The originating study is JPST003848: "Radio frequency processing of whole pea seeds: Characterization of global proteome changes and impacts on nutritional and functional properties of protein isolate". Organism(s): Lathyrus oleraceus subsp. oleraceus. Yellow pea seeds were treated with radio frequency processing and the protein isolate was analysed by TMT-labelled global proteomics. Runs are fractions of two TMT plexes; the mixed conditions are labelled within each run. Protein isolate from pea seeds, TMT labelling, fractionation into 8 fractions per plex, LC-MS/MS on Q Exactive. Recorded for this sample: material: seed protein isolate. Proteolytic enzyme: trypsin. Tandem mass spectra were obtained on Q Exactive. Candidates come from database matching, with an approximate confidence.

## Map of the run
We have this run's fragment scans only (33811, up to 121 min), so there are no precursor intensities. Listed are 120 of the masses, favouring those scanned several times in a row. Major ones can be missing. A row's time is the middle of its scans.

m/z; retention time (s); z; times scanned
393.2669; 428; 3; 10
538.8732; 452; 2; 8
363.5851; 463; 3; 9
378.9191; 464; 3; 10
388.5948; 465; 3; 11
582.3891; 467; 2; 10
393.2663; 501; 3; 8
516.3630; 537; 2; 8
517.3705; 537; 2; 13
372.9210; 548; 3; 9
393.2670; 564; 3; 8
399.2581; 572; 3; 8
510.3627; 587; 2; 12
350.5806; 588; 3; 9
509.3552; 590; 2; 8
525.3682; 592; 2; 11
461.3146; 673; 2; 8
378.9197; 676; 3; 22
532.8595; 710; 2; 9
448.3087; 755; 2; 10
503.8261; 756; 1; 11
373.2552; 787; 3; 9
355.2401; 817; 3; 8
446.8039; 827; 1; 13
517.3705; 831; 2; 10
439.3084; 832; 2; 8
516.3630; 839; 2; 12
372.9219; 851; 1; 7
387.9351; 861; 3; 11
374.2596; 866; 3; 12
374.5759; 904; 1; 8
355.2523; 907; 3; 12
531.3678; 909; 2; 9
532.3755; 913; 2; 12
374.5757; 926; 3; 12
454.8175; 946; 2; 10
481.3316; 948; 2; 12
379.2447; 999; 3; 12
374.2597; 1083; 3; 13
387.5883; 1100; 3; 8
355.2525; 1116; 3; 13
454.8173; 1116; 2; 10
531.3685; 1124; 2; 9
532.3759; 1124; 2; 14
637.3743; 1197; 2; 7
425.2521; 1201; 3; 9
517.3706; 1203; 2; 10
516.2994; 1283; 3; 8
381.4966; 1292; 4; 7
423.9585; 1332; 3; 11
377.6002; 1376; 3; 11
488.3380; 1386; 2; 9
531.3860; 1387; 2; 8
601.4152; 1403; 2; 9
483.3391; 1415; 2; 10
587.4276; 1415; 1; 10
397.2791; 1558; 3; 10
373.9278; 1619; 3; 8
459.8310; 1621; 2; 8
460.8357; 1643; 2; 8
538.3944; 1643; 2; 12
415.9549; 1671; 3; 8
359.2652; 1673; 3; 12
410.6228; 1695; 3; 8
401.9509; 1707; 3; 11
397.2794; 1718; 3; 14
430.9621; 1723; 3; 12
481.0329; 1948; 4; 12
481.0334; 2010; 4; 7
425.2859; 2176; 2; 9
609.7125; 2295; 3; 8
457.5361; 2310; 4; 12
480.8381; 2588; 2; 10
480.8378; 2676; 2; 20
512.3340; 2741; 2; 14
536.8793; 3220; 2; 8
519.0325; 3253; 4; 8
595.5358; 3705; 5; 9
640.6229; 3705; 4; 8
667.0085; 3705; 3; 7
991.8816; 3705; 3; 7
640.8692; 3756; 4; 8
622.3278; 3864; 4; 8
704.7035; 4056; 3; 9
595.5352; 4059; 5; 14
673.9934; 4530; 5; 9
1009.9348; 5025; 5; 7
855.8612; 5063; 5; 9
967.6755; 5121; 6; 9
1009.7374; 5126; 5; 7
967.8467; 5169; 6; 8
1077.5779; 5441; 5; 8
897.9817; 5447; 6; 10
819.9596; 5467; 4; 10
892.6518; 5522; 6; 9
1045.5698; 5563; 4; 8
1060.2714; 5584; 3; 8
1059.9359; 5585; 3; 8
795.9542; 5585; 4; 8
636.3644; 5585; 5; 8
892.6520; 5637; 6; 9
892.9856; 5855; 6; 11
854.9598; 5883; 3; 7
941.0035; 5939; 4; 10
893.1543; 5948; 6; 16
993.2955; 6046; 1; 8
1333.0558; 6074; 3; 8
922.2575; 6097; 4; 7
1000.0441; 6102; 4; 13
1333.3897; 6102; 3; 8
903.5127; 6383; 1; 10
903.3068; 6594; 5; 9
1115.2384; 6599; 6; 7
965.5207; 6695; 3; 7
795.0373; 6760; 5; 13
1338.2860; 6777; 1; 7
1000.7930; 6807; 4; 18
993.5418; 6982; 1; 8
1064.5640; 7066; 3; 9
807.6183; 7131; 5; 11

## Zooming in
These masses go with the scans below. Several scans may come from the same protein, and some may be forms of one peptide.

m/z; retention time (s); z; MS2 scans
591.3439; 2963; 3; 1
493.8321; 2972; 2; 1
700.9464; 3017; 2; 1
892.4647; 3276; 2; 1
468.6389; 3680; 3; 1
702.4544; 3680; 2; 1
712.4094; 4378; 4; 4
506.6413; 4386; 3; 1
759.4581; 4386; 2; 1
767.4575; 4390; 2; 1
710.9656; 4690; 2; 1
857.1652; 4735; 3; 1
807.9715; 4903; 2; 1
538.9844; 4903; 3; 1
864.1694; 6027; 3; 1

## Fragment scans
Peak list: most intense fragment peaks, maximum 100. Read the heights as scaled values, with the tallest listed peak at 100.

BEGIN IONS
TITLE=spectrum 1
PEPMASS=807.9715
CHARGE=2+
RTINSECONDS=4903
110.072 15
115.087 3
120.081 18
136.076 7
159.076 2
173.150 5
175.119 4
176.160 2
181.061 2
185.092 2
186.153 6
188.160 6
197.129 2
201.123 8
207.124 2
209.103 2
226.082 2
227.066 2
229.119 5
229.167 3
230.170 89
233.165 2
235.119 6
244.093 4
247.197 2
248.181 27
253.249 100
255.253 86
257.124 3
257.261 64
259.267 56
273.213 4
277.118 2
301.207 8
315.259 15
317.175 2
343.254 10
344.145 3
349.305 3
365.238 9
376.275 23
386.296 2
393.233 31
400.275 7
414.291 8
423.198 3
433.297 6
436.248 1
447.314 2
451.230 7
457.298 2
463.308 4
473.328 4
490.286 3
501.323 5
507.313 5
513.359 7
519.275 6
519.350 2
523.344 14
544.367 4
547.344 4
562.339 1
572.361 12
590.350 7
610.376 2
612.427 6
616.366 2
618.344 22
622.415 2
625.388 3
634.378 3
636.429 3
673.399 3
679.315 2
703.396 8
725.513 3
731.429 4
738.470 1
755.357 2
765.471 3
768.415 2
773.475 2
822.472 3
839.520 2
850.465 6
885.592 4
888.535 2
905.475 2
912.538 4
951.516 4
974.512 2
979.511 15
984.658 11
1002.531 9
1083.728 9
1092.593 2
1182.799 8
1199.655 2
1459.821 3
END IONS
Candidate: (tmt)-IGTAMFEIFK(tmt), 0.99
Annotated peaks: 120.081 immonium F, 230.170 tag ion, 315.259 a1, 343.254 b1, 376.275 y1, 400.275 b2, 473.328 a3, 501.323 b3, 523.344 y2, 544.367 a4, 572.361 b4, 636.429 y3, 703.396 b5, 765.471 y4, 822.472 a6, 850.465 b6, 912.538 y5, 951.516 a7, 979.511 b7, 1092.593 b8

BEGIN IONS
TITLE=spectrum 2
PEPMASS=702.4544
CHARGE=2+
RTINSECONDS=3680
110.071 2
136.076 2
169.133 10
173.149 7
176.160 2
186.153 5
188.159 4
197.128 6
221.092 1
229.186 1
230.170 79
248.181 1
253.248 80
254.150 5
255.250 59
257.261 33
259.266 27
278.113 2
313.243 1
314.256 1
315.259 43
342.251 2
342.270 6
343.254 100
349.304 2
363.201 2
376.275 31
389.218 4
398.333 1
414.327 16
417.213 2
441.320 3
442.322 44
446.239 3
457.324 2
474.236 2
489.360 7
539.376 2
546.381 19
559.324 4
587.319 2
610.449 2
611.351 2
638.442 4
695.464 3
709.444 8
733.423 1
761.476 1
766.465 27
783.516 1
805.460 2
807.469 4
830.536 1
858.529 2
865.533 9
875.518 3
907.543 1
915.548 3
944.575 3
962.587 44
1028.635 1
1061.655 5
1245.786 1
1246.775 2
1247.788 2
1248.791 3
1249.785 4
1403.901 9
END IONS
Candidate: (tmt)-LVPVGYGIK(tmt), 0.99
Annotated peaks: 136.076 immonium Y, 169.133 internal VP-CO, 197.128 internal VP, 221.092 internal GY, 230.170 tag ion, 254.150 internal PVG, 278.113 internal GYG, 315.259 a1, 343.254 b1, 376.275 y1, 414.327 a2, 417.213 internal PVGY, 442.322 b2, 474.236 internal PVGYG, 489.360 y2, 539.376 b3, 546.381 y3, 587.319 internal PVGYGI, 610.449 a4, 638.442 b4, 695.464 b5, 709.444 y4, 766.465 y5, 830.536 a6, 858.529 b6, 865.533 y6, 915.548 b7, 962.587 y7, 1028.635 b8, 1061.655 y8, 1403.901 parent

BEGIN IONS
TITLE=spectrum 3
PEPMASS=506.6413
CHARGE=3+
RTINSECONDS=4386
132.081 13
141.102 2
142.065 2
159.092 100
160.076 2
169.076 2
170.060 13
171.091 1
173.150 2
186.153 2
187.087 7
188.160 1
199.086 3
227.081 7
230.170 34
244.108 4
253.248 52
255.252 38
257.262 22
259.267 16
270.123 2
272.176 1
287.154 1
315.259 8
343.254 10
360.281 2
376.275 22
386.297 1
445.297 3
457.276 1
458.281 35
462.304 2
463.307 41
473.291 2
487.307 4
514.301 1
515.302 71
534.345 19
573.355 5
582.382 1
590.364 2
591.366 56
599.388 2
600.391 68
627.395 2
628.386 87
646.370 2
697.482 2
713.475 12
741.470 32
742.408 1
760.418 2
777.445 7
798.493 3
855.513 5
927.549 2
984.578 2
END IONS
Candidate: (tmt)-LDGLLWGASK(tmt), 0.99
Annotated peaks: 159.092 immonium W, 230.170 tag ion, 244.108 internal WG, 315.259 a1, 343.254 b1, 376.275 y1, 445.297 y2-H2O, 458.281 b2, 463.307 y2, 487.307 a3, 515.302 b3, 534.345 y3, 573.355 y4-H2O, 591.366 y4, 600.391 a4, 628.386 b4, 713.475 a5, 741.470 b5, 760.418 y5-NH3, 777.445 y5, 927.549 b6, 984.578 b7

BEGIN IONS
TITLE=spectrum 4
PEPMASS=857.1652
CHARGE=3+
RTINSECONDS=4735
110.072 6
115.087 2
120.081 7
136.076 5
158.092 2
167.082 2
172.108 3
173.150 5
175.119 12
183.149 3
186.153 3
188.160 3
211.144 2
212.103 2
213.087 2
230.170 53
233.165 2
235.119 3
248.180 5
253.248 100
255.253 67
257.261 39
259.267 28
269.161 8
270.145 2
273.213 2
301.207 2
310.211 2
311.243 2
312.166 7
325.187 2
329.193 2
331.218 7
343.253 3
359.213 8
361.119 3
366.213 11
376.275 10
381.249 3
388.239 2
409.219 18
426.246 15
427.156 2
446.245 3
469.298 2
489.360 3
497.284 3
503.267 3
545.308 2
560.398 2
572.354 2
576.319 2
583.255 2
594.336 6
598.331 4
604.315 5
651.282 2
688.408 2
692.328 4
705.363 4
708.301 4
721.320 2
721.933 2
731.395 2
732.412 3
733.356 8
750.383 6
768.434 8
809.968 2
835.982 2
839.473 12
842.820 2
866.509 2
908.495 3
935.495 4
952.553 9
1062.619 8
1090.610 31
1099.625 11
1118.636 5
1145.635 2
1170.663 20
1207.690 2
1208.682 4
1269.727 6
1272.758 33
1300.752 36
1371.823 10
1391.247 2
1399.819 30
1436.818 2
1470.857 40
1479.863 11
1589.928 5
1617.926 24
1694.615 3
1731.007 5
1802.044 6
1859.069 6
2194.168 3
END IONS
Candidate: (tmt)-ESGTEK(tmt)PIVAFIAGLTAPPGR, 0.99
Annotated peaks: 120.081 immonium F, 158.092 y1-NH3, 175.119 y1, 183.149 internal PI-CO, 211.144 internal PI, 230.170 tag ion, 270.145 internal TAP, 310.211 internal PIV, 312.166 y3-NH3, 329.193 y3, 331.218 a1, 359.213 b1, 381.249 internal PIVA, 409.219 y4-NH3, 426.246 y4, 446.245 b2, 497.284 y5, 503.267 b3, 576.319 a4, 594.336 b7²⁺, 598.331 y6, 604.315 b4, 705.363 a5, 733.356 b5, 768.434 y8, 839.473 y9, 952.553 y10, 1062.619 y19²⁺, 1090.610 b6, 1099.625 y11, 1170.663 y12, 1269.727 y13, 1272.758 a8, 1300.752 b8, 1371.823 a9, 1399.819 b9, 1470.857 b10, 1479.863 y15, 1589.928 a11, 1617.926 b11, 1731.007 b12, 1802.044 b13, 1859.069 b14

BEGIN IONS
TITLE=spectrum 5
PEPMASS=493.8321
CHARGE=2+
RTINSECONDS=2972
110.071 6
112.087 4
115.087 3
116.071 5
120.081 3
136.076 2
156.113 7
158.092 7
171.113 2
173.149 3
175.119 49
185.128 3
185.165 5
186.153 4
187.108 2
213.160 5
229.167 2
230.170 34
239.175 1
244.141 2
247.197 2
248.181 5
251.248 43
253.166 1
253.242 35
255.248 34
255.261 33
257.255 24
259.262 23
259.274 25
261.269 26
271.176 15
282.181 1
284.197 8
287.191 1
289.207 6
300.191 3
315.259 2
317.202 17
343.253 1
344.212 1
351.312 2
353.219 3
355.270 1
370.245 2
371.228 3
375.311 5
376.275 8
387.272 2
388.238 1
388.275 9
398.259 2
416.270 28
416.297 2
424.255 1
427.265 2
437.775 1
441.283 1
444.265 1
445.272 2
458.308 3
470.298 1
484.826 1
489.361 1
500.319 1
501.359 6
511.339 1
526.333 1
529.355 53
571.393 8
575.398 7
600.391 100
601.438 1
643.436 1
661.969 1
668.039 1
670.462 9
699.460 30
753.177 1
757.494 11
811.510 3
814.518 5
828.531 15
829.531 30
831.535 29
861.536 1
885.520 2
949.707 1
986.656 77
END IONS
Candidate: (tmt)-SVLAVIR, 0.95
Annotated peaks: 112.087 immonium R-NH3, 158.092 y1-NH3, 175.119 y1, 230.170 tag ion, 271.176 y2-NH3, 284.197 internal VLA, 289.207 a1, 317.202 b1, 370.245 y3-NH3, 387.272 y3, 388.275 a2, 398.259 b2-H2O, 416.270 b2, 441.283 y4-NH3, 458.308 y4, 484.826 parent-H2O²⁺, 501.359 a3, 511.339 b3-H2O, 529.355 b3, 571.393 y5, 600.391 b4, 670.462 y6, 699.460 b5, 986.656 parent

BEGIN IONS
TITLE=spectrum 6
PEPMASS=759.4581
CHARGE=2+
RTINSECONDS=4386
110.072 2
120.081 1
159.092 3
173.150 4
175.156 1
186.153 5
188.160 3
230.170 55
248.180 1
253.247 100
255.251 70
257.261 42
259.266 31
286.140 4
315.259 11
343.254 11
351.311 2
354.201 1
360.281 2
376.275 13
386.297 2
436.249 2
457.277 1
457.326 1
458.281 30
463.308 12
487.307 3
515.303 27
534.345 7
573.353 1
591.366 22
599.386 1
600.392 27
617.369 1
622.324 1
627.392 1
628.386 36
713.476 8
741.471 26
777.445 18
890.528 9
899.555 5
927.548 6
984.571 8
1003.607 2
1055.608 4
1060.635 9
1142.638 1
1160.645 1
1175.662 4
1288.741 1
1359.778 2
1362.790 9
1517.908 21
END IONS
Same neutral mass as scan 3, in a different charge state and at about the same time. Shared peaks include that scan's b5, b6, b7, y1, y2, y3, y4 and y5.
Candidate: (tmt)-LDGLLWGASK(tmt), 0.99
Annotated peaks: 159.092 immonium W, 230.170 tag ion, 286.140 internal DGL, 315.259 a1, 343.254 b1, 376.275 y1, 458.281 b2, 463.308 y2, 487.307 a3, 515.303 b3, 534.345 y3, 573.353 y4-H2O, 591.366 y4, 600.392 a4, 628.386 b4, 713.476 a5, 741.471 b5, 777.445 y5, 890.528 y6, 899.555 a6, 927.548 b6, 984.571 b7, 1003.607 y7, 1055.608 b8, 1060.635 y8, 1142.638 b9, 1175.662 y9, 1517.908 parent

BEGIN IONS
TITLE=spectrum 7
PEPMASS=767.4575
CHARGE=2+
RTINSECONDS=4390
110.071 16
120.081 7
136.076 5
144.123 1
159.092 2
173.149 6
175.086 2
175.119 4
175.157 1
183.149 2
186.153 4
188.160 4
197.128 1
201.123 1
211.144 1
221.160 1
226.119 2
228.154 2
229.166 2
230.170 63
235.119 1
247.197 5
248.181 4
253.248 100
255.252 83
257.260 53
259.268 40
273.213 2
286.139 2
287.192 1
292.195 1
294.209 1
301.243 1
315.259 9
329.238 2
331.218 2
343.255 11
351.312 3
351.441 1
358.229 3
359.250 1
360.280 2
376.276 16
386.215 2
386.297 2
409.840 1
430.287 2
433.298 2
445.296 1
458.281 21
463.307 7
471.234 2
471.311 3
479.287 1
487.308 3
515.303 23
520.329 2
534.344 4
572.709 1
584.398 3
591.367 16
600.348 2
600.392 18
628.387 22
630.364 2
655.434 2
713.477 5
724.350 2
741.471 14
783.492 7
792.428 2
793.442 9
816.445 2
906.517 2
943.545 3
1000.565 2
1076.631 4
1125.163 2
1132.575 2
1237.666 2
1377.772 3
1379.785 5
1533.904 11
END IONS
Against scan 3, the neutral mass is about 16.00 Da heavier. The peaks in common include scan 3's b2, b3, b4, b5, y1, y2, y3 and y4. Moved by the same mass: scan 3's b6 to 943.545, b7 to 1000.565, y5 to 793.442.
Candidate: (tmt)-LDGLLW(ox)GASK(tmt), 0.90
Annotated peaks: 159.092 immonium W, 230.170 tag ion, 286.139 internal DGL, 315.259 a1, 343.255 b1, 359.250 y1-NH3, 376.276 y1, 430.287 a2, 445.296 y2-H2O, 458.281 b2, 463.307 y2, 487.308 a3, 515.303 b3, 534.344 y3, 591.367 y4, 600.392 a4, 628.387 b4, 713.477 a5, 741.471 b5, 793.442 y5, 906.517 y6, 943.545 b6, 1000.565 b7, 1076.631 y8, 1533.904 parent

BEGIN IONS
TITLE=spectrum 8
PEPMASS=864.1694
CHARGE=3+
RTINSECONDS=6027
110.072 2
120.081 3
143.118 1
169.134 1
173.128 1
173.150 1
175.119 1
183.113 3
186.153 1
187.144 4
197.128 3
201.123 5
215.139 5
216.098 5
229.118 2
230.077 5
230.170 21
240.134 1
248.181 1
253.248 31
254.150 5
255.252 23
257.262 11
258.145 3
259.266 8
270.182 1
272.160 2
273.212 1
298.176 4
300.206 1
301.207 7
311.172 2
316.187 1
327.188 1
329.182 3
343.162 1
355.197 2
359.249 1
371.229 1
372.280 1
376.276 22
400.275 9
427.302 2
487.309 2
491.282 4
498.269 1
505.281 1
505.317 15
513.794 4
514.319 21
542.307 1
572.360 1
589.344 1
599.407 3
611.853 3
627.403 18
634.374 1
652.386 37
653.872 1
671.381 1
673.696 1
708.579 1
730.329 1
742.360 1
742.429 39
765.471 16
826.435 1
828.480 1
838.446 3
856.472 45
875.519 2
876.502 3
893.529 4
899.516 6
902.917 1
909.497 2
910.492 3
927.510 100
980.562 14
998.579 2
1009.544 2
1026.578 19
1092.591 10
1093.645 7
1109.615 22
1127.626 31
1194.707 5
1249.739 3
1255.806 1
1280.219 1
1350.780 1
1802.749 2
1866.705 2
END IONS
Candidate: (tmt)-AVNIDNAVTLTGVISQIFEK(tmt), 0.99
Annotated peaks: 120.081 immonium F, 173.128 internal VT-CO, 183.113 internal VT-H2O, 187.144 internal TL-CO, 197.128 internal TL-H2O, 201.123 internal VT, 215.139 internal TL, 216.098 internal SQ, 229.118 internal ID, 230.077 internal DN, 230.170 tag ion, 240.134 internal TGV-H2O, 254.150 internal AVT-H2O, 258.145 internal TGV, 270.182 internal GVI, 272.160 internal AVT, 273.212 a1, 298.176 internal TLT-H2O, 301.207 b1, 311.172 internal ISQ-H2O, 316.187 internal TLT, 329.182 internal ISQ, 343.162 internal NID, 359.249 y1-NH3, 371.229 internal LTGV, 372.280 a2, 376.276 y1, 400.275 b2, 487.309 y2-H2O, 505.317 y2, 514.319 b3, 599.407 a4, 627.403 b4, 634.374 y3-H2O, 652.386 y3, 742.429 b5, 765.471 y4, 828.480 a6, 856.472 b6, 875.519 y5-H2O, 876.502 y5-NH3, 893.529 y5, 899.516 a7, 909.497 b7-H2O, 910.492 b7-NH3, 927.510 b7, 980.562 y6, 998.579 a8, 1009.544 b8-NH3, 1026.578 b8, 1093.645 y7, 1109.615 b9-H2O, 1127.626 b9, 1249.739 y9, 1350.780 y10

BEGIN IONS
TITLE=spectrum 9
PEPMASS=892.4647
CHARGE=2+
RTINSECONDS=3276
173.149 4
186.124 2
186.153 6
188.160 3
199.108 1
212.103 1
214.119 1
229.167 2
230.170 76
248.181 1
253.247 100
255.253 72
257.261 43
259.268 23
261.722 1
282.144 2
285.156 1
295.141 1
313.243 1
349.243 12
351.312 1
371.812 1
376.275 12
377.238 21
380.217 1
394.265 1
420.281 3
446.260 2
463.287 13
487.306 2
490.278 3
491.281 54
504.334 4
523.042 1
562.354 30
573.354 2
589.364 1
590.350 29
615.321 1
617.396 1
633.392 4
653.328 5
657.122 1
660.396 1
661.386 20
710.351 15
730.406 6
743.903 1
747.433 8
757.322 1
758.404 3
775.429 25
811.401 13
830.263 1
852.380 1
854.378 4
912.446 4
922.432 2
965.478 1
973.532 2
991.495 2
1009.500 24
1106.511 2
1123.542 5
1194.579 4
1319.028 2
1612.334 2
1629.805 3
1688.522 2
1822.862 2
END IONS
Candidate: [+229.1629]-FNVANPTTGC[+45.9877]QK[+229.1629], 0.90
Annotated peaks: 186.124 internal NV-CO, 199.108 internal PT, 212.103 internal NP, 214.119 internal NV, 230.170 tag ion, 285.156 internal NVA, 349.243 a1, 376.275 y1, 377.238 b1, 463.287 a2, 487.306 y2-NH3, 491.281 b2, 504.334 y2, 562.354 a3, 590.350 b3, 633.392 a4, 653.328 y3, 661.386 b4, 710.351 y4, 747.433 a5, 758.404 b5-NH3, 775.429 b5, 811.401 y5, 912.446 y6, 973.532 b7, 991.495 y7-H2O, 1009.500 y7, 1106.511 y8-NH3, 1123.542 y8, 1194.579 y9

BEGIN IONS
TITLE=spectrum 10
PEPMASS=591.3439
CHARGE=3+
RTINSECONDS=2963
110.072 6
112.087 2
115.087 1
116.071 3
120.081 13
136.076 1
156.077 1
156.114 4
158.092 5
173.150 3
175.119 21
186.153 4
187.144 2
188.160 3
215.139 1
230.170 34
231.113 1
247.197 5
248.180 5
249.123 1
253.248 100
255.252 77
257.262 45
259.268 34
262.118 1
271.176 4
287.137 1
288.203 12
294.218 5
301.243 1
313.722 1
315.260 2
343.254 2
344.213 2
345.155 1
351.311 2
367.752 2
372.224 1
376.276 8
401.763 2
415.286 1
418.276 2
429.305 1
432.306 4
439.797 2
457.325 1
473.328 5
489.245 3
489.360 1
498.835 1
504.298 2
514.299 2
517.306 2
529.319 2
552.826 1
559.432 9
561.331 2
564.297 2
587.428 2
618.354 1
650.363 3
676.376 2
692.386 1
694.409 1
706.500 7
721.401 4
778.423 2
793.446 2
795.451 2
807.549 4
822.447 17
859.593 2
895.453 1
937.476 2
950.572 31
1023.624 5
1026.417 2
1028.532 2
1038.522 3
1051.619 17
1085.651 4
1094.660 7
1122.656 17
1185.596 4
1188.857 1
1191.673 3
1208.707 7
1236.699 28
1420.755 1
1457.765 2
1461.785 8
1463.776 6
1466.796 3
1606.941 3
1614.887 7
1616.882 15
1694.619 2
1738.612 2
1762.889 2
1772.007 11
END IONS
Candidate: (tmt)-K(tmt)FTDTANFTLR, 0.99
Annotated peaks: 112.087 immonium R-NH3, 120.081 immonium F, 158.092 y1-NH3, 175.119 y1, 230.170 tag ion, 271.176 y2-NH3, 287.137 internal TAN, 288.203 y2, 294.218 b1²⁺, 367.752 b2²⁺, 372.224 y3-NH3, 418.276 b3²⁺, 517.306 b5-H2O²⁺, 552.826 b6-H2O²⁺, 559.432 a1, 587.428 b1, 650.363 y5, 692.386 b8²⁺, 706.500 a2, 721.401 y6, 807.549 a3, 822.447 y7, 937.476 y8, 950.572 b4, 1023.624 a5, 1038.522 y9, 1051.619 b5, 1094.660 a6, 1122.656 b6, 1185.596 y10, 1208.707 a7, 1236.699 b7, 1466.796 b9-H2O, 1772.007 parent

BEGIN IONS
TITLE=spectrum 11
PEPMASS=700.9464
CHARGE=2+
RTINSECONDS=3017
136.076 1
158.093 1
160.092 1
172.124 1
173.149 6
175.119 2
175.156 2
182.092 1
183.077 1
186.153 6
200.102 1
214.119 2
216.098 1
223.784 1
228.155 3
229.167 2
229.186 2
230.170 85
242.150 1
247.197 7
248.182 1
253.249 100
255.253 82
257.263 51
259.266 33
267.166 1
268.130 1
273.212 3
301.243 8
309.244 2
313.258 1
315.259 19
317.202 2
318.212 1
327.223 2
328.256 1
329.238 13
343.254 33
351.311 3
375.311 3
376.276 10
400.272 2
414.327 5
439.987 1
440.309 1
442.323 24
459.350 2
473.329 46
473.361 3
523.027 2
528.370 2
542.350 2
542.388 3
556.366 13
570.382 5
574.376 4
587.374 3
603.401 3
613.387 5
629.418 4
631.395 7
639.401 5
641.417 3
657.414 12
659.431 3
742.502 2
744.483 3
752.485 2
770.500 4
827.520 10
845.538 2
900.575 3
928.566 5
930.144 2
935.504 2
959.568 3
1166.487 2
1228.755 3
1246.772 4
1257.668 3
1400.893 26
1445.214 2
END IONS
Candidate: (tmt)-LVNTLGTPK(tmt), 0.99
Annotated peaks: 230.170 tag ion, 315.259 a1, 343.254 b1, 376.276 y1, 414.327 a2, 442.323 b2, 473.329 y2, 528.370 a3, 556.366 b3, 574.376 y3, 613.387 y4-H2O, 629.418 a4, 631.395 y4, 639.401 b4-H2O, 657.414 b4, 742.502 a5, 744.483 y5, 752.485 b5-H2O, 770.500 b5, 827.520 b6, 845.538 y6, 900.575 a7, 928.566 b7, 959.568 y7, 1400.893 parent

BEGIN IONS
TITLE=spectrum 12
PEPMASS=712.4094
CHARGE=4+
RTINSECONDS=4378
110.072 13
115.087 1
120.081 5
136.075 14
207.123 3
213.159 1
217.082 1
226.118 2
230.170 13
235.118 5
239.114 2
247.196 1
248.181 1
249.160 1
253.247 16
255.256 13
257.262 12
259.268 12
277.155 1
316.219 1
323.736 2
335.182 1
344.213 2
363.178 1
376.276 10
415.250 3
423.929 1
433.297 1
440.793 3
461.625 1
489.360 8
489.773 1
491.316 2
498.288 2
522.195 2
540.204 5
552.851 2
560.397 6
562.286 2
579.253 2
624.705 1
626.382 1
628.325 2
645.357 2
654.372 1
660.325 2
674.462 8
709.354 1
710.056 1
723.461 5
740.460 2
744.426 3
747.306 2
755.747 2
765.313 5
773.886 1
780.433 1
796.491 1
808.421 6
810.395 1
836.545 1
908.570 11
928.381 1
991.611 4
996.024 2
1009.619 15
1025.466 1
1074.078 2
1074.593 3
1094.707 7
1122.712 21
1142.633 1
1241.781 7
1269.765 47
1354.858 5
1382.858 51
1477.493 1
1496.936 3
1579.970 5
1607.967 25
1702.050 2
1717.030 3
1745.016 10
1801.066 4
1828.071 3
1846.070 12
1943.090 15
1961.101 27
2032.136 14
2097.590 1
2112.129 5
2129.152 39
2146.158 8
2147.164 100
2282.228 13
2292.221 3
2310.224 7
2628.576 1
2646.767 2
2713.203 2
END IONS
Candidate: unassigned

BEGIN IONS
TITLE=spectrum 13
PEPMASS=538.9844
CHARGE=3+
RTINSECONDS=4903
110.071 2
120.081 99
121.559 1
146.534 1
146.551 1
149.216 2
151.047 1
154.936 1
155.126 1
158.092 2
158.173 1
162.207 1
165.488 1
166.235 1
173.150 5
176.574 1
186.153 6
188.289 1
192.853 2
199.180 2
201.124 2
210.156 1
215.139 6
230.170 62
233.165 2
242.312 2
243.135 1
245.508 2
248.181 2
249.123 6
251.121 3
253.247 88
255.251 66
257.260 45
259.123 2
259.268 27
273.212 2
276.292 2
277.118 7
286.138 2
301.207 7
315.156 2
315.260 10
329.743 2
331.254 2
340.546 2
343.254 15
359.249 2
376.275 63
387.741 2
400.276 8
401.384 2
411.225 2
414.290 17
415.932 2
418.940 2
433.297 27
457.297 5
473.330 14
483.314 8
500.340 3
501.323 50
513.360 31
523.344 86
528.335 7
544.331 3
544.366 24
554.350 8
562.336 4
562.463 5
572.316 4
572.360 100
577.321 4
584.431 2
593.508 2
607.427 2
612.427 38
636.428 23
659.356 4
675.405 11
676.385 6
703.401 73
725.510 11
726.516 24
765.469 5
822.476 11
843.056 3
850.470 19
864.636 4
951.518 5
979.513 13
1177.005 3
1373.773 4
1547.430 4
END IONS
The same neutral mass as scan 1, at another charge and at about the same time. Shared peaks include that scan's b4, b5, b6, b7, y1, y2, y3 and y4.
Candidate: (tmt)-IGTAMFEIFK(tmt), 0.99
Annotated peaks: 120.081 immonium F, 215.139 internal EI-CO, 230.170 tag ion, 243.135 internal EI, 249.123 internal FE-CO, 277.118 internal FE, 315.260 a1, 343.254 b1, 359.249 y1-NH3, 376.275 y1, 400.276 b2, 473.330 a3, 483.314 b3-H2O, 501.323 b3, 523.344 y2, 544.366 a4, 554.350 b4-H2O, 572.360 b4, 636.428 y3, 675.405 a5, 703.401 b5, 765.469 y4, 822.476 a6, 850.470 b6, 951.518 a7, 979.513 b7
Looks chimeric with: (tmt)-AIVVLLVNEGK(tmt)/3 at m/z 538.35, with 414.290 b2, 433.297 y2, 513.360 b3, 562.336 y3, 612.427 b4, 676.385 y4, 725.510 b5

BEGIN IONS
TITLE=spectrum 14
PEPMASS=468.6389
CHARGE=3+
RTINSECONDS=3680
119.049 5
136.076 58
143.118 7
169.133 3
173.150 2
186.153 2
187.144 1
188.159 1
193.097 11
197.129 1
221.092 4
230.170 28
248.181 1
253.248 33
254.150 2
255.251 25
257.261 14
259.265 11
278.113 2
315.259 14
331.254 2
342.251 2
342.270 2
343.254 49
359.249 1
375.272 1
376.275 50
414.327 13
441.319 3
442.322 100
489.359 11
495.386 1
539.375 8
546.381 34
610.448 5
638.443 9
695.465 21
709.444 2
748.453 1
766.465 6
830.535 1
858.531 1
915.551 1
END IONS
Same neutral mass as scan 2, at another charge and at about the same time. Shared peaks include scan 2's b5, b6, b7, y1, y2, y3, y4 and y5.
Candidate: (tmt)-LVPVGYGIK(tmt), 0.99
Annotated peaks: 136.076 immonium Y, 169.133 internal VP-CO, 193.097 internal GY-CO, 197.129 internal VP, 221.092 internal GY, 230.170 tag ion, 254.150 internal PVG, 278.113 internal GYG, 315.259 a1, 343.254 b1, 359.249 y1-NH3, 376.275 y1, 414.327 a2, 442.322 b2, 489.359 y2, 539.375 b3, 546.381 y3, 610.448 a4, 638.443 b4, 695.465 b5, 709.444 y4, 766.465 y5, 830.535 a6, 858.531 b6, 915.551 b7

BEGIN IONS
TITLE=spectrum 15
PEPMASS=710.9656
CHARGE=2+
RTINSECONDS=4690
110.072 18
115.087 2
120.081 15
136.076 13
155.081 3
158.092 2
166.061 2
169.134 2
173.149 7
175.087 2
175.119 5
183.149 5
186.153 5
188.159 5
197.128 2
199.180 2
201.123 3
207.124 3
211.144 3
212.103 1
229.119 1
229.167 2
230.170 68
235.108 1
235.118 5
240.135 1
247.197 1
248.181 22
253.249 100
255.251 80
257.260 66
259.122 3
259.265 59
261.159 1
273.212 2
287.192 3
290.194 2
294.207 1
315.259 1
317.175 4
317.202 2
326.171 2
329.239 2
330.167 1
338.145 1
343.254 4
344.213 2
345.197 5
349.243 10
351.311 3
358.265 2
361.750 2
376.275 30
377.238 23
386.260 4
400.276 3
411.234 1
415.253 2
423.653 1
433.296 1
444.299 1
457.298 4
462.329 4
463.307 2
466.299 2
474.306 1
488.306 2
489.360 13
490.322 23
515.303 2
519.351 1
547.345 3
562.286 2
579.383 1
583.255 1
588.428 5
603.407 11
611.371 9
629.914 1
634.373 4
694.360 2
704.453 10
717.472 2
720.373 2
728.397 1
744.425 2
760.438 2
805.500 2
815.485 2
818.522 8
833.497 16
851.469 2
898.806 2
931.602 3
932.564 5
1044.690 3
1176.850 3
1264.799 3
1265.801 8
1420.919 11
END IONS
Candidate: (tmt)-FLLTEVLK(tmt), 0.99
Annotated peaks: 120.081 immonium F, 230.170 tag ion, 330.167 internal TEV, 349.243 a1, 358.265 y1-H2O, 376.275 y1, 377.238 b1, 457.298 y6-H2O²⁺, 462.329 a2, 489.360 y2, 490.322 b2, 588.428 y3, 603.407 b3, 704.453 b4, 717.472 y4, 805.500 a5, 815.485 b5-H2O, 818.522 y5, 833.497 b5, 931.602 y6, 932.564 b6, 1044.690 y7, 1420.919 parent

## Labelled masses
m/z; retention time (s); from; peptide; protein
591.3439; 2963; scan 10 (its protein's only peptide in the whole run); (tmt)-K(tmt)FTDTANFTLR; Ubiquitin thioesterase OTU (A0A9D5B7N9) (rests on one peptide)
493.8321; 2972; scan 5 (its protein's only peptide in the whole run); (tmt)-SVLAVIR; PI31 proteasome regulator N-terminal domain-containing protein (A0A9D4XY92) (rests on one peptide)
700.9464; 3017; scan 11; (tmt)-LVNTLGTPK(tmt); Syntaxin-22 (A0A9D4YEF9)
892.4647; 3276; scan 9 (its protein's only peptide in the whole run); [+229.1629]-FNVANPTTGC[+45.9877]QK[+229.1629]; 40S ribosomal protein S6 (A0A9D4VMF3) (rests on one peptide)
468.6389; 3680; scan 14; (tmt)-LVPVGYGIK(tmt); Translation elongation factor EF1B beta/delta subunit guanine nucleotide exchange domain-containing protein (A0A9D4X5T2)
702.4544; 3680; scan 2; (tmt)-LVPVGYGIK(tmt); Translation elongation factor EF1B beta/delta subunit guanine nucleotide exchange domain-containing protein (A0A9D4X5T2)
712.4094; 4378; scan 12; unassigned; -
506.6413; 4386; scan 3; (tmt)-LDGLLWGASK(tmt); Translation elongation factor EF1B beta/delta subunit guanine nucleotide exchange domain-containing protein (A0A9D4X5T2)
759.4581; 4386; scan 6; (tmt)-LDGLLWGASK(tmt); Translation elongation factor EF1B beta/delta subunit guanine nucleotide exchange domain-containing protein (A0A9D4X5T2)
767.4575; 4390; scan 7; (tmt)-LDGLLW(ox)GASK(tmt); Translation elongation factor EF1B beta/delta subunit guanine nucleotide exchange domain-containing protein (A0A9D4X5T2)
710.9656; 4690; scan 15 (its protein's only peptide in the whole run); (tmt)-FLLTEVLK(tmt); Beta-glucosidase (A0A9D5AIJ7) (rests on one peptide)
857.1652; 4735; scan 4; (tmt)-ESGTEK(tmt)PIVAFIAGLTAPPGR; Succinate--CoA ligase [ADP-forming] subunit alpha, mitochondrial (A0A9D5BK66)
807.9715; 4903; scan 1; (tmt)-IGTAMFEIFK(tmt); Succinate--CoA ligase [ADP-forming] subunit alpha, mitochondrial (A0A9D5BK66)
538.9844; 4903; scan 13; (tmt)-IGTAMFEIFK(tmt); Succinate--CoA ligase [ADP-forming] subunit alpha, mitochondrial (A0A9D5BK66)
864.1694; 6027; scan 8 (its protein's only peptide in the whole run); (tmt)-AVNIDNAVTLTGVISQIFEK(tmt); Eukaryotic translation initiation factor 4G (A0A9D5ASY7) (rests on one peptide)

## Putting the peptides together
- Scans 1, 4 and 13: 2 peptides of Succinate--CoA ligase [ADP-forming] subunit alpha, mitochondrial (KIW84_013383, A0A9D5BK66). These scans cover residues 254-274 and 311-320 of its 326 residues.
- Scans 2, 3, 6, 7 and 14: 2 peptides of Translation elongation factor EF1B beta/delta subunit guanine nucleotide exchange domain-containing protein (KIW84_040318, A0A9D4X5T2). These scans cover residues 170-188 of its 233 residues.